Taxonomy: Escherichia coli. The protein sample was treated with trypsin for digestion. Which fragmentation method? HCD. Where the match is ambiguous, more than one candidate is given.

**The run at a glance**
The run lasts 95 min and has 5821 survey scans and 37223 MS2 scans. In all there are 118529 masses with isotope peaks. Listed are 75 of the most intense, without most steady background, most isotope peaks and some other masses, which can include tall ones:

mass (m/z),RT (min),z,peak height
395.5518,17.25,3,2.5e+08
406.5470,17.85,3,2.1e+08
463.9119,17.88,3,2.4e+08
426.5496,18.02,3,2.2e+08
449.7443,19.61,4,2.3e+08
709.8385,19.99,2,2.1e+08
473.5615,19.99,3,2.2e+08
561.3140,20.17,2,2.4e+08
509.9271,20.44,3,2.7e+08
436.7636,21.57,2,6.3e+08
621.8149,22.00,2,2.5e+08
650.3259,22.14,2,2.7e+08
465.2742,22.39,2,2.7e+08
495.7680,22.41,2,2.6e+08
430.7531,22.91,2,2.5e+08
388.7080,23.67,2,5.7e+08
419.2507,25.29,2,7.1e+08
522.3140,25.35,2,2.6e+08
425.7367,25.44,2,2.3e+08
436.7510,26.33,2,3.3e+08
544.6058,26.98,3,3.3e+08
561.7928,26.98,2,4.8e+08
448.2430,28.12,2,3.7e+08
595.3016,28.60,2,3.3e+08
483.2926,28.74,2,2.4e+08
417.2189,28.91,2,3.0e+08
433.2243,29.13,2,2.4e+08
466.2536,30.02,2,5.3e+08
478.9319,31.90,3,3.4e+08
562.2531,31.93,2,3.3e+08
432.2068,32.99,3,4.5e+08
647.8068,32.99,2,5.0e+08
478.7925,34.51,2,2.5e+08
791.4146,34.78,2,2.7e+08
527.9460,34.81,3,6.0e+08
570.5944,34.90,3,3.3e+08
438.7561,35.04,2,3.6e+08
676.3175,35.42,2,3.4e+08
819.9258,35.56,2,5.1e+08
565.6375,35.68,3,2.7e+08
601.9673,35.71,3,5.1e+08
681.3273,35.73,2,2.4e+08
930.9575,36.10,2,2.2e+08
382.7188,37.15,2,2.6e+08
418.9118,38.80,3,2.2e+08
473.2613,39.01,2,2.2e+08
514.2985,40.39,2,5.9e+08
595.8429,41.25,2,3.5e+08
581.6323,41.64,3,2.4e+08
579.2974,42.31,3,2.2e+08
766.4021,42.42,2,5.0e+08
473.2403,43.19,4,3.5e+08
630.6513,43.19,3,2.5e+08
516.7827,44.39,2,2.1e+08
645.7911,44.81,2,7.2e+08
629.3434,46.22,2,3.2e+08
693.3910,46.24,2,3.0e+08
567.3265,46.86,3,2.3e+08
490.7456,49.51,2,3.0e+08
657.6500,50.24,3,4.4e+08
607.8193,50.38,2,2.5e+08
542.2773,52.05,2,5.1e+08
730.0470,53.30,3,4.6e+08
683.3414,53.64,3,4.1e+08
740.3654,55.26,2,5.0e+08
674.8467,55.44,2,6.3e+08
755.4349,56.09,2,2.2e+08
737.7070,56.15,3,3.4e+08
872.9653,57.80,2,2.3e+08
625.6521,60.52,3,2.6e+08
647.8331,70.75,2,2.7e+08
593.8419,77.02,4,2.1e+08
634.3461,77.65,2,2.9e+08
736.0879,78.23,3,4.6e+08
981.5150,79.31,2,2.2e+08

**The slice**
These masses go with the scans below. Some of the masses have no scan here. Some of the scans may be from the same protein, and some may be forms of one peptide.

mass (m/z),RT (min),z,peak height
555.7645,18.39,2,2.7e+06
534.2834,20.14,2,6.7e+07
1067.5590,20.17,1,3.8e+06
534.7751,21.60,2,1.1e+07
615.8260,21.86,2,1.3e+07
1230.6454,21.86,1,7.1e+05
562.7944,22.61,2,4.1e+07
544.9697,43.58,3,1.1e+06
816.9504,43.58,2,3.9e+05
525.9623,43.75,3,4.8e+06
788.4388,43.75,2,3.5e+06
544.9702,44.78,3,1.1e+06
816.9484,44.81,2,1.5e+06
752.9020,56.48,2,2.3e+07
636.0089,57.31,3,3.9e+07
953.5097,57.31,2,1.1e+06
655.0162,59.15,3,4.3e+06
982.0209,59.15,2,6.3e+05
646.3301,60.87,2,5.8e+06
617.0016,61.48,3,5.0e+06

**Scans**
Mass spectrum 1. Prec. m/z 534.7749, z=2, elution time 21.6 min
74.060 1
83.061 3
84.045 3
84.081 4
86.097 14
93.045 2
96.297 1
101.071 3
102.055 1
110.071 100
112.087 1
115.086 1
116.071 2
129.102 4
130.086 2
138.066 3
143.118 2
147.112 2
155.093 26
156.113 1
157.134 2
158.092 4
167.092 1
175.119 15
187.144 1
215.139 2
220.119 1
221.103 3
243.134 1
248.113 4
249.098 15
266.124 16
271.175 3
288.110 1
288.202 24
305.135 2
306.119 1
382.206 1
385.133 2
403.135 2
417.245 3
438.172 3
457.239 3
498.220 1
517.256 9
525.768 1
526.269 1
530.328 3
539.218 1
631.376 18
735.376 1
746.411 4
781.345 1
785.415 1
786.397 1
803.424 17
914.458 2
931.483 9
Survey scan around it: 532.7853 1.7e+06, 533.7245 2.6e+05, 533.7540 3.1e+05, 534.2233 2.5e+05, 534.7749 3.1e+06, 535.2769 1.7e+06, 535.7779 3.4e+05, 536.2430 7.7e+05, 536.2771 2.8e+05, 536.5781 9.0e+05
Assignment: HQGN(deam)TIEIR - very strong, 99%
Matched peaks: y1 175.119; y2 288.202; y3 417.245; y4 530.328; y5 631.376; y7 803.424; y8 931.483; b2 266.124; b4 438.172; b5 539.218; b7 781.345; y1-NH3 158.092; y2-NH3 271.175; y7-H2O 785.415; y7-NH3 786.397; y8-NH3 914.458; y8-H2O^2 457.239; b2-H2O 248.113; b2-NH3 249.098; b3-H2O 305.135; b3-NH3 306.119; parent-H2O^2 525.768; TI-CO internal 187.144; TI internal 215.139; IE internal 243.134; immonium T 74.060; immonium E-H2O 84.045; immonium L/I 86.097; immonium Q 101.071; immonium E 102.055; immonium H 110.071; immonium R-NH3 112.087; parent-H2O^2 M+1 526.269

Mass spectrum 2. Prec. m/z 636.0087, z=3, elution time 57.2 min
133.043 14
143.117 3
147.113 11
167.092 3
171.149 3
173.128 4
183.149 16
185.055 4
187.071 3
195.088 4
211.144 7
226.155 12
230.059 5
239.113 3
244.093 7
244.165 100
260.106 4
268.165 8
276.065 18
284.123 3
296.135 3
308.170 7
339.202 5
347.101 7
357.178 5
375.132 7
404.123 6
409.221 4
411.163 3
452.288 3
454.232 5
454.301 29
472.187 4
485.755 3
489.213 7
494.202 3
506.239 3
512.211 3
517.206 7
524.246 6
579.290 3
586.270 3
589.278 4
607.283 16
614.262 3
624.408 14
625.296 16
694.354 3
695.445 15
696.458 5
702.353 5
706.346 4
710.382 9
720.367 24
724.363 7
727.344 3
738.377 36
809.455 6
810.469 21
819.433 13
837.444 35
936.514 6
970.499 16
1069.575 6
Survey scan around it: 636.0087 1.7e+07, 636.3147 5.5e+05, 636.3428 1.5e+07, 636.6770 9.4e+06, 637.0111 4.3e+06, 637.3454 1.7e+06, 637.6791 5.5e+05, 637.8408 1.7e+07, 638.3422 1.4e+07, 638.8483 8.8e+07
Assignment: LGHTDTLVVC(cam)DAGLPIPK - very strong, 99%
Matched peaks: y1 147.113; y2 244.165; y4 454.301; y6 624.408; y7 695.445; y8 810.469; y9 970.499; y9^2 485.755; y10 1069.575; b3 308.170; b4 409.221; b5 524.246; b6 625.296; b7 738.377; b8 837.444; b9 936.514; y2-H2O 226.155; b5-H2O 506.239; b6-H2O 607.283; b7-H2O 720.367; b8-H2O 819.433; a2 143.117; a7 710.382; a8 809.455; GH-CO internal 167.092; LP-CO internal 183.149; DA internal 187.071; GH internal 195.088; LP internal 211.144; HT internal 239.113; DAG internal 244.093; VC(cam) internal 260.106; GLP internal 268.165; C(cam)D internal 276.065; GHT internal 296.135; AGLP internal 339.202; C(cam)DA internal 347.101; DAGL internal 357.178; VC(cam)D internal 375.132; C(cam)DAG internal 404.123; GHTD internal 411.163; immonium C(cam) 133.043

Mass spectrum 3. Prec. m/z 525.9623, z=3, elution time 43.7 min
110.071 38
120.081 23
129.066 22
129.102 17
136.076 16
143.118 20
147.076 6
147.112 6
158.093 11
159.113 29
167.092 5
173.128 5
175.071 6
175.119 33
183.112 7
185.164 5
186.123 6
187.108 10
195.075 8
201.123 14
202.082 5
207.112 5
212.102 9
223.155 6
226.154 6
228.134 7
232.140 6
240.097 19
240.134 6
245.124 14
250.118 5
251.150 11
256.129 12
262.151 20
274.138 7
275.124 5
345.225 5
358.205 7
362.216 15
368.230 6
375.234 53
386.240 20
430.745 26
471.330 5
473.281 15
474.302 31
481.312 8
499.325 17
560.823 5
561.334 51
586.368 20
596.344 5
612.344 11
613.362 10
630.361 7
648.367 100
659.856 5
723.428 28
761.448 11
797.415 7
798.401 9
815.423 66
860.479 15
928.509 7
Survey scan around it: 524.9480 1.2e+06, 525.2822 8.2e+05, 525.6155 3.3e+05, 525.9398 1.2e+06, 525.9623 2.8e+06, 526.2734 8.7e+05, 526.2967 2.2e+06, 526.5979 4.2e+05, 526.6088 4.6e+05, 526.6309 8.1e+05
Assignment: KGTVLNSDISSVISR - very strong, 99%
Matched peaks: y1 175.119; y2 262.151; y3 375.234; y4 474.302; y5 561.334; y6 648.367; y7 761.448; b2 186.123; b4 386.240; b5 499.325; b6 613.362; b8 815.423; b9 928.509; y1-NH3 158.093; y2-NH3 245.124; y3-NH3 358.205; y6-H2O 630.361; b4-H2O 368.230; b5-H2O 481.312; b6-NH3 596.344; b8-H2O 797.415; b8-NH3 798.401; a5 471.330; SS-CO internal 147.076; SV-CO internal 159.113; TV-CO internal 173.128; SS internal 175.071; TV-H2O internal 183.112; SV internal 187.108; TV internal 201.123; NS internal 202.082; LN internal 228.134; SSV-H2O internal 256.129; SSV internal 274.138

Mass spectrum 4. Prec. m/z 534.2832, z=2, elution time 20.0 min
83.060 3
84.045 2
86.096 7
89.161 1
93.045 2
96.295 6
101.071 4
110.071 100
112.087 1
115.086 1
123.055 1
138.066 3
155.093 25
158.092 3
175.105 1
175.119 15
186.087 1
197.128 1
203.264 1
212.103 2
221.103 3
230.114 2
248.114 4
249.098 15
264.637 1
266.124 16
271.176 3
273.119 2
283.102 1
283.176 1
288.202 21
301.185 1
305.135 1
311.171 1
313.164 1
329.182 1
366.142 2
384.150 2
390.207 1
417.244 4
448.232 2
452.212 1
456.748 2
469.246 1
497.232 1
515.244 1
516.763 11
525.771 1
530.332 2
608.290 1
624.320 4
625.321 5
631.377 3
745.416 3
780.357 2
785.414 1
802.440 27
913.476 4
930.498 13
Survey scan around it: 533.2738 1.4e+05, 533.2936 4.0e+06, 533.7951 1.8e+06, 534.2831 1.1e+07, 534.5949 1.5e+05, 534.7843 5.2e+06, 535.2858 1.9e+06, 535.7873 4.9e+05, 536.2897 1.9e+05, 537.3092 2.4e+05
Against scan 1, the neutral mass is about 0.98 Da lighter. Shared peaks include that scan's b2, y1, y2, y3, y4 and y5. Moved by the same mass: that scan's b7 to 780.357, y7 to 802.440, y8 to 930.498.
Assignment: HQGNTIEIR - very strong, 99%
Matched peaks: y1 175.119; y2 288.202; y3 417.244; y4 530.332; y5 631.377; y6 745.416; y7 802.440; y8 930.498; b2 266.124; b7 780.357; y1-NH3 158.092; y2-NH3 271.176; y7-NH3 785.414; y8-NH3 913.476; y8-H2O^2 456.748; b2-H2O 248.114; b2-NH3 249.098; b3-H2O 305.135; parent-NH3^2 525.771; QG internal 186.087; GNT internal 273.119; NTI-H2O internal 311.171; NTI internal 329.182; immonium E-H2O 84.045; immonium L/I 86.096; immonium Q 101.071; immonium H 110.071; immonium R-NH3 112.087

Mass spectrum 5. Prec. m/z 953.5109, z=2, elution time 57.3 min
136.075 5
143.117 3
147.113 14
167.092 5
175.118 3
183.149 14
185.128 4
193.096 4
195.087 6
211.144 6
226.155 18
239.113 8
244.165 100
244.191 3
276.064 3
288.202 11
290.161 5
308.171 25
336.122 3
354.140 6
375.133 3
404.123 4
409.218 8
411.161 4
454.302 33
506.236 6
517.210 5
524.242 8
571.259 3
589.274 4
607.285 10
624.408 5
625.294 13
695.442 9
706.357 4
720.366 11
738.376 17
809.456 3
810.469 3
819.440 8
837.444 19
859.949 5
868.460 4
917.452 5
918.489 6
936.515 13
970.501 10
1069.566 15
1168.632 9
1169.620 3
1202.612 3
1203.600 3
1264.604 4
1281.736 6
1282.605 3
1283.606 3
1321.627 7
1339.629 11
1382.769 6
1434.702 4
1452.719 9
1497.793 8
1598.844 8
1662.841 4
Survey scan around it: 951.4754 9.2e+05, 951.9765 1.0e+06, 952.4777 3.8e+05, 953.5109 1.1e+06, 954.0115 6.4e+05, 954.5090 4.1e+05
The same neutral mass as scan 2, in a different charge state and at about the same time. Recurring here: scan 2's y1, y2, y4, y6, y7, y8, y9 and y10.
Assignment: LGHTDTLVVC(cam)DAGLPIPK - very strong, 99%
Matched peaks: y1 147.113; y2 244.165; y4 454.302; y6 624.408; y7 695.442; y8 810.469; y9 970.501; y10 1069.566; y11 1168.632; y12 1281.736; y13 1382.769; y14 1497.793; y15 1598.844; y16^2 868.460; b3 308.171; b4 409.218; b5 524.242; b6 625.294; b7 738.376; b8 837.444; b9 936.515; b12 1282.605; b13 1339.629; b14 1452.719; b16 1662.841; y2-H2O 226.155; y16-NH3^2 859.949; b3-H2O 290.161; b5-H2O 506.236; b6-H2O 607.285; b7-H2O 720.366; b8-H2O 819.440; b12-H2O 1264.604; b13-H2O 1321.627; b14-H2O 1434.702; a2 143.117; a8 809.456; GH-CO internal 167.092; LP-CO internal 183.149; GH internal 195.087; LP internal 211.144; HT internal 239.113; C(cam)D internal 276.064; HTD internal 354.140; VC(cam)D internal 375.133; C(cam)DAG internal 404.123; GHTD internal 411.161; b12 M+1 1283.606

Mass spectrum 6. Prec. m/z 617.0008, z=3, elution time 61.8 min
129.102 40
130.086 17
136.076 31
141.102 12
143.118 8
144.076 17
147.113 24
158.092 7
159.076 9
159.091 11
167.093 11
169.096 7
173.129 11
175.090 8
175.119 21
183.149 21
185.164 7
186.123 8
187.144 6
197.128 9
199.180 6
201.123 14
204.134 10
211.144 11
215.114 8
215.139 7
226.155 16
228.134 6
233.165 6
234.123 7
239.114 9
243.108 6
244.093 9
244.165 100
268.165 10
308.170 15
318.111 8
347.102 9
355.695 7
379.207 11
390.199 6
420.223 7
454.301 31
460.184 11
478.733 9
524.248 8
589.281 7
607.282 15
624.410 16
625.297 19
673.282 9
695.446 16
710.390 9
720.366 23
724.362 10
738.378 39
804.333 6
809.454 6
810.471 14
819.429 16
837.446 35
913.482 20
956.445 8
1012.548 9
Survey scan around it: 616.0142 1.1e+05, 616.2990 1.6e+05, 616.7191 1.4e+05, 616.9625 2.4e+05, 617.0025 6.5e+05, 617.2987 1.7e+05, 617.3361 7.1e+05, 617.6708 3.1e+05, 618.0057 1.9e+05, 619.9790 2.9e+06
Relative to scan 2, this peptide measures about 57.02 Da lighter. Shared peaks include scan 2's b7, b8, y1, y2, y4, y6, y7 and y8. Shifted by that mass: that scan's y9 to 913.482, y10 to 1012.548.
Assignment: LGHTDTLVVCDAGLPIPK - very strong, 99%
Matched peaks: y1 147.113; y2 244.165; y4 454.301; y6 624.410; y7 695.446; y8 810.471; y9 913.482; y10 1012.548; b3 308.170; b5 524.248; b6 625.297; b7 738.378; b8 837.446; y1-H2O 129.102; y1-NH3 130.086; y2-H2O 226.155; b6-H2O 607.282; b7-H2O 720.366; b8-H2O 819.429; a2 143.118; a8 809.454; LP-CO internal 183.149; TL-CO internal 187.144; TL-H2O internal 197.128; LP internal 211.144; TL internal 215.139; HT internal 239.114; DAG internal 244.093; GLP internal 268.165; VCD internal 318.111; CDAG internal 347.102

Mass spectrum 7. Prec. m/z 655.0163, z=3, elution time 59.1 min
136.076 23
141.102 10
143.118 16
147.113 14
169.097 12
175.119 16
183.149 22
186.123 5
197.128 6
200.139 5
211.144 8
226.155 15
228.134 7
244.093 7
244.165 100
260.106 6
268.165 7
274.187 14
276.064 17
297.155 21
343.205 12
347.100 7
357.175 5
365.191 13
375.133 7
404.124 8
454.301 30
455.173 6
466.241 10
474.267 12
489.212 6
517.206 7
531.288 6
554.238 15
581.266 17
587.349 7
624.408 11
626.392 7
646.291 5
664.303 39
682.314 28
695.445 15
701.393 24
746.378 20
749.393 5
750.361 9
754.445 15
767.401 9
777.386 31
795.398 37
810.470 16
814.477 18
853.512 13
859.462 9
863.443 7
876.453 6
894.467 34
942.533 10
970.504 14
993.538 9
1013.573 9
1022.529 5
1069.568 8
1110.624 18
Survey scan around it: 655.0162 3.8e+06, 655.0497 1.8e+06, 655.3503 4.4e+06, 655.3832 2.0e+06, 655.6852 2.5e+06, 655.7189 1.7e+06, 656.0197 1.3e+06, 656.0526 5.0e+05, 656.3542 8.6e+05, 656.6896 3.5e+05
Compared with scan 5, the neutral mass is about 57.02 Da heavier. Recurring here: that scan's y1, y2, y4, y6, y7, y8, y9 and y10. Shifted by that mass: that scan's b3 to 365.191, b4 to 466.241, b5 to 581.266, b6 to 682.314, b7 to 795.398.
Assignment: (cam)-LGHTDTLVVC(cam)DAGLPIPK - moderate, 70%
Matched peaks: y1 147.113; y2 244.165; y4 454.301; y6 624.408; y7 695.445; y8 810.470; y9 970.504; y10 1069.568; b2 228.134; b3 365.191; b4 466.241; b5 581.266; b6 682.314; b7 795.398; b8 894.467; b9 993.538; y2-H2O 226.155; b6-H2O 664.303; b7-H2O 777.386; b8-H2O 876.453; a1 143.118; a2 200.139; a7 767.401; LP-CO internal 183.149; LP internal 211.144; DAG internal 244.093; VC(cam) internal 260.106; GLP internal 268.165; C(cam)D internal 276.064; C(cam)DA internal 347.100; DAGL internal 357.175; VC(cam)D internal 375.133; C(cam)DAG internal 404.124

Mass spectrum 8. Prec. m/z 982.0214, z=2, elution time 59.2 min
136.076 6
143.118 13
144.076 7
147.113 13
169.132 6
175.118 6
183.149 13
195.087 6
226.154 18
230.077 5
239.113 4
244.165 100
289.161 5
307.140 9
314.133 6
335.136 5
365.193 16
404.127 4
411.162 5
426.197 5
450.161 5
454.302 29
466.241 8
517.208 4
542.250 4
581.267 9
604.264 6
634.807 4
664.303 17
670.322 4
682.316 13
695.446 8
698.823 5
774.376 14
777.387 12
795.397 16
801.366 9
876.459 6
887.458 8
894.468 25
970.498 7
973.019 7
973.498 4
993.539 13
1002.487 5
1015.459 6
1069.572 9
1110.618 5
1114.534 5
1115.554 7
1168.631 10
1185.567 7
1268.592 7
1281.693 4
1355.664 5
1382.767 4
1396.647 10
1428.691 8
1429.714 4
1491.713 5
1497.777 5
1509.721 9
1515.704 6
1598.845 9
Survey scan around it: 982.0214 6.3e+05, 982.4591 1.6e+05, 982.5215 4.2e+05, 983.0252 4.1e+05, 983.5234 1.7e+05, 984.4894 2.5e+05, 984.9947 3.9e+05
Assignment: (cam)-LGHTDTLVVC(cam)DAGLPIPK - weak, 50%; else LGH(cam)TDTLVVC(cam)DAGLPIPK - very weak, 20%
The fragments leave the site open.
Matched peaks (best match): y1 147.113; y2 244.165; y4 454.302; y7 695.446; y9 970.498; y10 1069.572; y11 1168.631; y13 1382.767; y14 1497.777; y15 1598.845; b3 365.193; b4 466.241; b5 581.267; b6 682.316; b7 795.397; b8 894.468; b9 993.539; b11 1268.592; b11^2 634.807; b12^2 670.322; b13 1396.647; b13^2 698.823; b14 1509.721; y2-H2O 226.154; b6-H2O 664.303; b7-H2O 777.387; b8-H2O 876.459; b14-H2O 1491.713; a1 143.118; parent-H2O^2 973.019; parent-NH3^2 973.498; GH internal 195.087; HT internal 239.113; GHTD internal 411.162

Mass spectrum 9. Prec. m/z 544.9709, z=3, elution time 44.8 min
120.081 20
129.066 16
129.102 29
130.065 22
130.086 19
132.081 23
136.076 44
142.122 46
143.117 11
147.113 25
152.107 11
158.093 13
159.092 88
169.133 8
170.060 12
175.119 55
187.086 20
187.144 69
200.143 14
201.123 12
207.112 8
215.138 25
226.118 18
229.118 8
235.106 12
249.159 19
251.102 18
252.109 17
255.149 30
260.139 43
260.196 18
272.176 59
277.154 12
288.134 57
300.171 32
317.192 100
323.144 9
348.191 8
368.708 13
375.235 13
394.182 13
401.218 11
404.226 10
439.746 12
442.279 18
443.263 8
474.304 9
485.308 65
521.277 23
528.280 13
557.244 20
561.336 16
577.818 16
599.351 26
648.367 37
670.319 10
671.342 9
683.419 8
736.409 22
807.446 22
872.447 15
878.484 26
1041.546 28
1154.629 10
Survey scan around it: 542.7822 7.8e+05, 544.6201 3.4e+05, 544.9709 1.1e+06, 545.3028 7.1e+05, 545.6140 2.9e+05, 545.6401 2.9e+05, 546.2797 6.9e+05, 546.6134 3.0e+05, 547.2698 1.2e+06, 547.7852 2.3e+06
Assignment: unknown

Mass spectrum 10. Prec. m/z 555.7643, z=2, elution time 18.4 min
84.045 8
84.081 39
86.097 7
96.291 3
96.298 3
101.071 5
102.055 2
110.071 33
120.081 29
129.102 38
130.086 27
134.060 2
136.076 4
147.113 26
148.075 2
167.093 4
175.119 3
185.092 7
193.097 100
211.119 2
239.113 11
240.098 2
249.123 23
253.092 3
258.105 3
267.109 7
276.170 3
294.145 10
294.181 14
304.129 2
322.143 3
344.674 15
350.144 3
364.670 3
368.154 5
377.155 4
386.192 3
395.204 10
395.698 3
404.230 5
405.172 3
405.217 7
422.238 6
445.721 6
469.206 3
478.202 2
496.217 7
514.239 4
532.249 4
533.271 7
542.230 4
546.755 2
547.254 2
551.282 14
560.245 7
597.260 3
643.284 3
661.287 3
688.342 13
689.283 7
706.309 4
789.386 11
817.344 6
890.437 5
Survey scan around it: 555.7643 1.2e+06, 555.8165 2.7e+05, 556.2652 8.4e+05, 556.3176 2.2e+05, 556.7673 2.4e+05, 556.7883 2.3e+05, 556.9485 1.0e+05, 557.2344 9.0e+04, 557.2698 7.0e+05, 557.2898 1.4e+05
Assignment: (cam)-YTTHEQFK - strong, 90%
Matched peaks: y1 147.113; y2 294.181; y3 422.238; y4 551.282; y5 688.342; y5^2 344.674; y6 789.386; y7 890.437; y7^2 445.721; b2 322.143; b4 560.245; b5 689.283; b6 817.344; y1-H2O 129.102; y1-NH3 130.086; y2-H2O 276.170; y3-H2O 404.230; y3-NH3 405.217; y4-H2O 533.271; y6-H2O^2 386.192; b2-H2O 304.129; b3-H2O 405.172; b4-H2O 542.230; a1 193.097; a2 294.145; a4 532.249; parent-H2O^2 546.755; parent-NH3^2 547.254; TH-CO internal 211.119; TH internal 239.113; HE internal 267.109; THE-H2O internal 350.144; THE internal 368.154; TTHE internal 469.206; THEQ internal 496.217; immonium E-H2O 84.045; immonium K-NH3 84.081; immonium Q 101.071; immonium E 102.055; immonium H 110.071; immonium F 120.081; immonium Y 136.076

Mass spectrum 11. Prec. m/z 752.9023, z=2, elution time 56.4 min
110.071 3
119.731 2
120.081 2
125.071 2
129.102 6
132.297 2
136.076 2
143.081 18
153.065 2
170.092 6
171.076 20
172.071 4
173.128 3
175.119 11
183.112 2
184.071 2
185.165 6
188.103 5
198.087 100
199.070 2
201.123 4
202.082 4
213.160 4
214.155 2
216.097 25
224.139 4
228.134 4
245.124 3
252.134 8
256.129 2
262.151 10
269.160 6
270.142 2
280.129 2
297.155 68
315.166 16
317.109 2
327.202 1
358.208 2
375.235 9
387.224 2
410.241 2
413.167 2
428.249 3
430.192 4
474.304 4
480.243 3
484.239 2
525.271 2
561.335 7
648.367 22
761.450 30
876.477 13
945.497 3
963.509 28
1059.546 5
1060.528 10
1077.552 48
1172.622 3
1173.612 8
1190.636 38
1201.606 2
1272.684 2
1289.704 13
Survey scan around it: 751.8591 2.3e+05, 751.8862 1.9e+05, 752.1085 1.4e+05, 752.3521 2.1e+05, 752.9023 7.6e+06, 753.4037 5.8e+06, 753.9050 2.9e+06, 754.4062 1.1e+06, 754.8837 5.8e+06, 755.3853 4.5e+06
Compared with scan 3, this peptide measures about 71.08 Da lighter. Recurring here: that scan's y1, y2, y3, y4, y5, y6 and y7. Moved by the same mass: that scan's b4 to 315.166 (b3 here), b5 to 428.249 (b4 here).
Assignment: (cam)-GTVLNSDISSVISR - weak, 60%
Matched peaks: y1 175.119; y2 262.151; y3 375.235; y4 474.304; y5 561.335; y6 648.367; y7 761.450; y8 876.477; y9 963.509; y10 1077.552; y11 1190.636; y12 1289.704; b2 216.097; b3 315.166; b4 428.249; y2-NH3 245.124; y3-NH3 358.208; y9-H2O 945.497; y10-H2O 1059.546; y10-NH3 1060.528; y11-H2O 1172.622; y11-NH3 1173.612; y12-NH3 1272.684; b2-H2O 198.087; b3-H2O 297.155; b4-H2O 410.241; b5-NH3 525.271; a2 188.103; TV-CO internal 173.128; TV-H2O internal 183.112; NS-H2O internal 184.071; VL-CO internal 185.165; TV internal 201.123; NS internal 202.082; VL internal 213.160; LN internal 228.134; NSD internal 317.109; VLN internal 327.202; ISSV internal 387.224; LNSD internal 430.192

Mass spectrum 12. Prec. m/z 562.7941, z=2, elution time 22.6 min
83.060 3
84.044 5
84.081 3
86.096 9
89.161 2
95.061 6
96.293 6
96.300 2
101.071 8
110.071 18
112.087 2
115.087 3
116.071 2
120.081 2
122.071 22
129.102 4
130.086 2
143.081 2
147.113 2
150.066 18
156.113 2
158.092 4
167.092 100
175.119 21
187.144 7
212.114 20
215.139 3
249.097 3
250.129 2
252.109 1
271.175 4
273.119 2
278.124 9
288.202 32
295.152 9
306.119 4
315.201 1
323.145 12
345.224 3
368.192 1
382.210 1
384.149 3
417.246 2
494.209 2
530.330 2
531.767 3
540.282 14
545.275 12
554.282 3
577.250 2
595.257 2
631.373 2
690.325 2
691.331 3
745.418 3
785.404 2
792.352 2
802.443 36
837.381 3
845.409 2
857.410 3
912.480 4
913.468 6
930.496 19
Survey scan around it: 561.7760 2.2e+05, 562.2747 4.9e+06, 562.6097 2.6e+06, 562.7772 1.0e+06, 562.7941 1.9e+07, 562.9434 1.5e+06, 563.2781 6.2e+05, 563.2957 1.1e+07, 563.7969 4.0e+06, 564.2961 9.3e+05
Assignment: H(cam)QGNTIEIR - weak, 45%; else (cam)-HQGNTIEIR - weak, 45%
The fragments leave the site open.
Matched peaks (best match): y1 175.119; y2 288.202; y3 417.246; y4 530.330; y5 631.373; y6 745.418; y7 802.443; y8 930.496; b2 323.145; b4 494.209; b5 595.257; b7 837.381; y1-NH3 158.092; y2-NH3 271.175; y7-NH3 785.404; y8-H2O 912.480; y8-NH3 913.468; b2-NH3 306.119; b5-H2O 577.250; b6-H2O 690.325; a1 167.092; a2 295.152; parent-NH3^2 554.282; TI-CO internal 187.144; TI internal 215.139; GNT internal 273.119; immonium E-H2O 84.044; immonium L/I 86.096; immonium Q 101.071; immonium H 110.071; immonium R-NH3 112.087

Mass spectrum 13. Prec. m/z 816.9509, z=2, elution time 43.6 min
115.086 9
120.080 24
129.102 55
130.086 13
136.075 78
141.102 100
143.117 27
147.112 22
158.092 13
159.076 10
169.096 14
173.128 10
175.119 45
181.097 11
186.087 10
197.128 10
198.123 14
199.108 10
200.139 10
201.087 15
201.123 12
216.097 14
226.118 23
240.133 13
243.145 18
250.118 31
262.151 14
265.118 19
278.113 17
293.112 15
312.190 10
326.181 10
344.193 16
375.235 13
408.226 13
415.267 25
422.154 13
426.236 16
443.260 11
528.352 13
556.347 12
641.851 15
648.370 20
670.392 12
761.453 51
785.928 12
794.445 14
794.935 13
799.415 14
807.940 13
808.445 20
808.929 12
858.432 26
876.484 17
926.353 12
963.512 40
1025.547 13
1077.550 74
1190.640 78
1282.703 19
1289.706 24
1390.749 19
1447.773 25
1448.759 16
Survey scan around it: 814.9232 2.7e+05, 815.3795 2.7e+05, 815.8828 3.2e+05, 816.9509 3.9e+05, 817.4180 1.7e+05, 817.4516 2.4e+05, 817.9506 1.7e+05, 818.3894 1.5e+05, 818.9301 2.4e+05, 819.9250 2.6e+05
Compared with scan 3, this peptide measures about 57.02 Da heavier. The peaks in common include that scan's y1, y2, y3, y6 and y7. Shifted by that mass: that scan's b2 to 243.145, b4 to 443.260, b5 to 556.347, b6 to 670.392.
Assignment: (cam)-KGTVLNSDISSVISR - strong, 85%
Matched peaks: y1 175.119; y2 262.151; y3 375.235; y6 648.370; y7 761.453; y8 876.484; y9 963.512; y10 1077.550; y11 1190.640; y12 1289.706; y13 1390.749; y14 1447.773; b2 243.145; b3 344.193; b4 443.260; b5 556.347; b6 670.392; y1-NH3 158.092; b2-NH3 226.118; b3-H2O 326.181; b4-NH3 426.236; a4 415.267; a5 528.352; parent-H2O^2 807.940; parent-NH3^2 808.445; GT internal 159.076; TV-CO internal 173.128; TV internal 201.123

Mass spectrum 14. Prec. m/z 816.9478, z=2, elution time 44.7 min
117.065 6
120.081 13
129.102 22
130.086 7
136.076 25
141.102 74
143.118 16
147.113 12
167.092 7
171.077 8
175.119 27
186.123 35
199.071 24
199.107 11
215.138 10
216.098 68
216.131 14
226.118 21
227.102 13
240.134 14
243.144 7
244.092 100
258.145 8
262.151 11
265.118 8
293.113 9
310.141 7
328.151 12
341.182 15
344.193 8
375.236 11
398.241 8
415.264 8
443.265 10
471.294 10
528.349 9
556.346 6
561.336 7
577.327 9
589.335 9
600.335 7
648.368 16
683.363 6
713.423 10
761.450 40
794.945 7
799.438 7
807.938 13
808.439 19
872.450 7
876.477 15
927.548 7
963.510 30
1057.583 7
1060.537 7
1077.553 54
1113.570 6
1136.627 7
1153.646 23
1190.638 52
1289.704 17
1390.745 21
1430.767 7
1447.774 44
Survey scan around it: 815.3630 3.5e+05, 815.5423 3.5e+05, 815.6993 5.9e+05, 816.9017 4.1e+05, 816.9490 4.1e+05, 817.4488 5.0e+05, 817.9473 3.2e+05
The same precursor as scan 13. Recurring here: that scan's y7, y8, y9, y10, y11, y12, y13 and y14.
Assignment: (cam)-KGTVLNSDISSVISR - moderate, 75%; else K(cam)GTVLNSDISSVISR - very weak, 15%
The fragments leave the site open.
Matched peaks (best match): y1 175.119; y2 262.151; y3 375.236; y5 561.336; y6 648.368; y7 761.450; y8 876.477; y9 963.510; y10 1077.553; y11 1190.638; y12 1289.704; y13 1390.745; y14 1447.774; b1 186.123; b2 243.144; b3 344.193; b4 443.265; b5 556.346; b8 872.450; y10-NH3 1060.537; b2-NH3 226.118; a4 415.264; a5 528.349; parent-H2O^2 807.938; parent-NH3^2 808.439; GTV-H2O internal 240.134; GTV internal 258.145

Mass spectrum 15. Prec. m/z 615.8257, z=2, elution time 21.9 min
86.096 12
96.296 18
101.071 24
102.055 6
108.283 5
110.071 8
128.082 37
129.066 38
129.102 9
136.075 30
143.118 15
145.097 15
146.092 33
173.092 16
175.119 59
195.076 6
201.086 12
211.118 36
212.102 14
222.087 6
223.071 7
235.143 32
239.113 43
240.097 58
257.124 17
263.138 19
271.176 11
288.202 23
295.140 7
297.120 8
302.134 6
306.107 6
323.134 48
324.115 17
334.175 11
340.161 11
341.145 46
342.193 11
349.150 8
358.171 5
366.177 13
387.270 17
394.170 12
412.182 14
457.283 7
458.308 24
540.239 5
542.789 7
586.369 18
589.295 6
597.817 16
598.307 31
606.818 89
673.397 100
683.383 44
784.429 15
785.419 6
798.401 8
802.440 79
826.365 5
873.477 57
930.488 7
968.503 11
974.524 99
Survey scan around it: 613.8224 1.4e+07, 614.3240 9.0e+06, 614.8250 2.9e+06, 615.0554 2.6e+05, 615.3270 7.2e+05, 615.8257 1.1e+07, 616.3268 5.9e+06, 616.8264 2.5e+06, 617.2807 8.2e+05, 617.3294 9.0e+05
Assignment: QQTAESQAVIR - very strong, 99%
Matched peaks: y1 175.119; y2 288.202; y3 387.270; y4 458.308; y5 586.369; y6 673.397; y7 802.440; y8 873.477; y9 974.524; b2 257.124; b3 358.171; y2-NH3 271.176; y7-H2O 784.429; y7-NH3 785.419; y10-H2O^2 542.789; b2-H2O 239.113; b2-NH3 240.097; b3-H2O 340.161; b3-NH3 341.145; b4-NH3 412.182; b5-H2O 540.239; b8-H2O 826.365; a1 101.071; parent-H2O^2 606.818; TA-CO internal 145.097; TA internal 173.092; AE internal 201.086; TAE internal 302.134; immonium L/I 86.096; immonium E 102.055

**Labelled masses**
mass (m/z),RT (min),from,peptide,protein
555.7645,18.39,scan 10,(cam)-YTTHEQFK,rbsD
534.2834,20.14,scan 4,HQGNTIEIR,rbsD
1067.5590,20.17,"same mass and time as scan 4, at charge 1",HQGNTIEIR,rbsD
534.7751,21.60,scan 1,HQGN(deam)TIEIR,rbsD
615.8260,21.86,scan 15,QQTAESQAVIR,rbsD
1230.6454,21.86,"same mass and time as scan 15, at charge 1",QQTAESQAVIR,rbsD
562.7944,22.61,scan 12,H(cam)QGNTIEIR (site uncertain),rbsD
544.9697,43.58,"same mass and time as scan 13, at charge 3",(cam)-KGTVLNSDISSVISR,rbsD
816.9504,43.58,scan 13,(cam)-KGTVLNSDISSVISR,rbsD
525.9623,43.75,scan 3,KGTVLNSDISSVISR,rbsD
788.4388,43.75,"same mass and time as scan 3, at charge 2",KGTVLNSDISSVISR,rbsD
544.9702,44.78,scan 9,no label,-
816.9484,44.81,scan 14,(cam)-KGTVLNSDISSVISR (site uncertain),rbsD
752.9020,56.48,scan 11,(cam)-GTVLNSDISSVISR (uncertain),"rbsD, if the peptide is right"
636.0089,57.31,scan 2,LGHTDTLVVC(cam)DAGLPIPK,rbsD
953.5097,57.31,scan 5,LGHTDTLVVC(cam)DAGLPIPK,rbsD
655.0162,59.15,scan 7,(cam)-LGHTDTLVVC(cam)DAGLPIPK (uncertain),"rbsD, if the peptide is right"
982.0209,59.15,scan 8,(cam)-LGHTDTLVVC(cam)DAGLPIPK (only a guess),"rbsD, if the peptide is right"
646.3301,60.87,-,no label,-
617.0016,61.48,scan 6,LGHTDTLVVCDAGLPIPK,rbsD

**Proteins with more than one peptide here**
- Scans 1, 2, 3, 4, 5, 6, 10, 12, 13, 14 and 15: 5 peptides of D-ribose pyranase (rbsD, Q8XAW8). These scans cover residues 3-35 and 94-121 of its 139 residues. Scans 7, 8 and 11 may belong here too.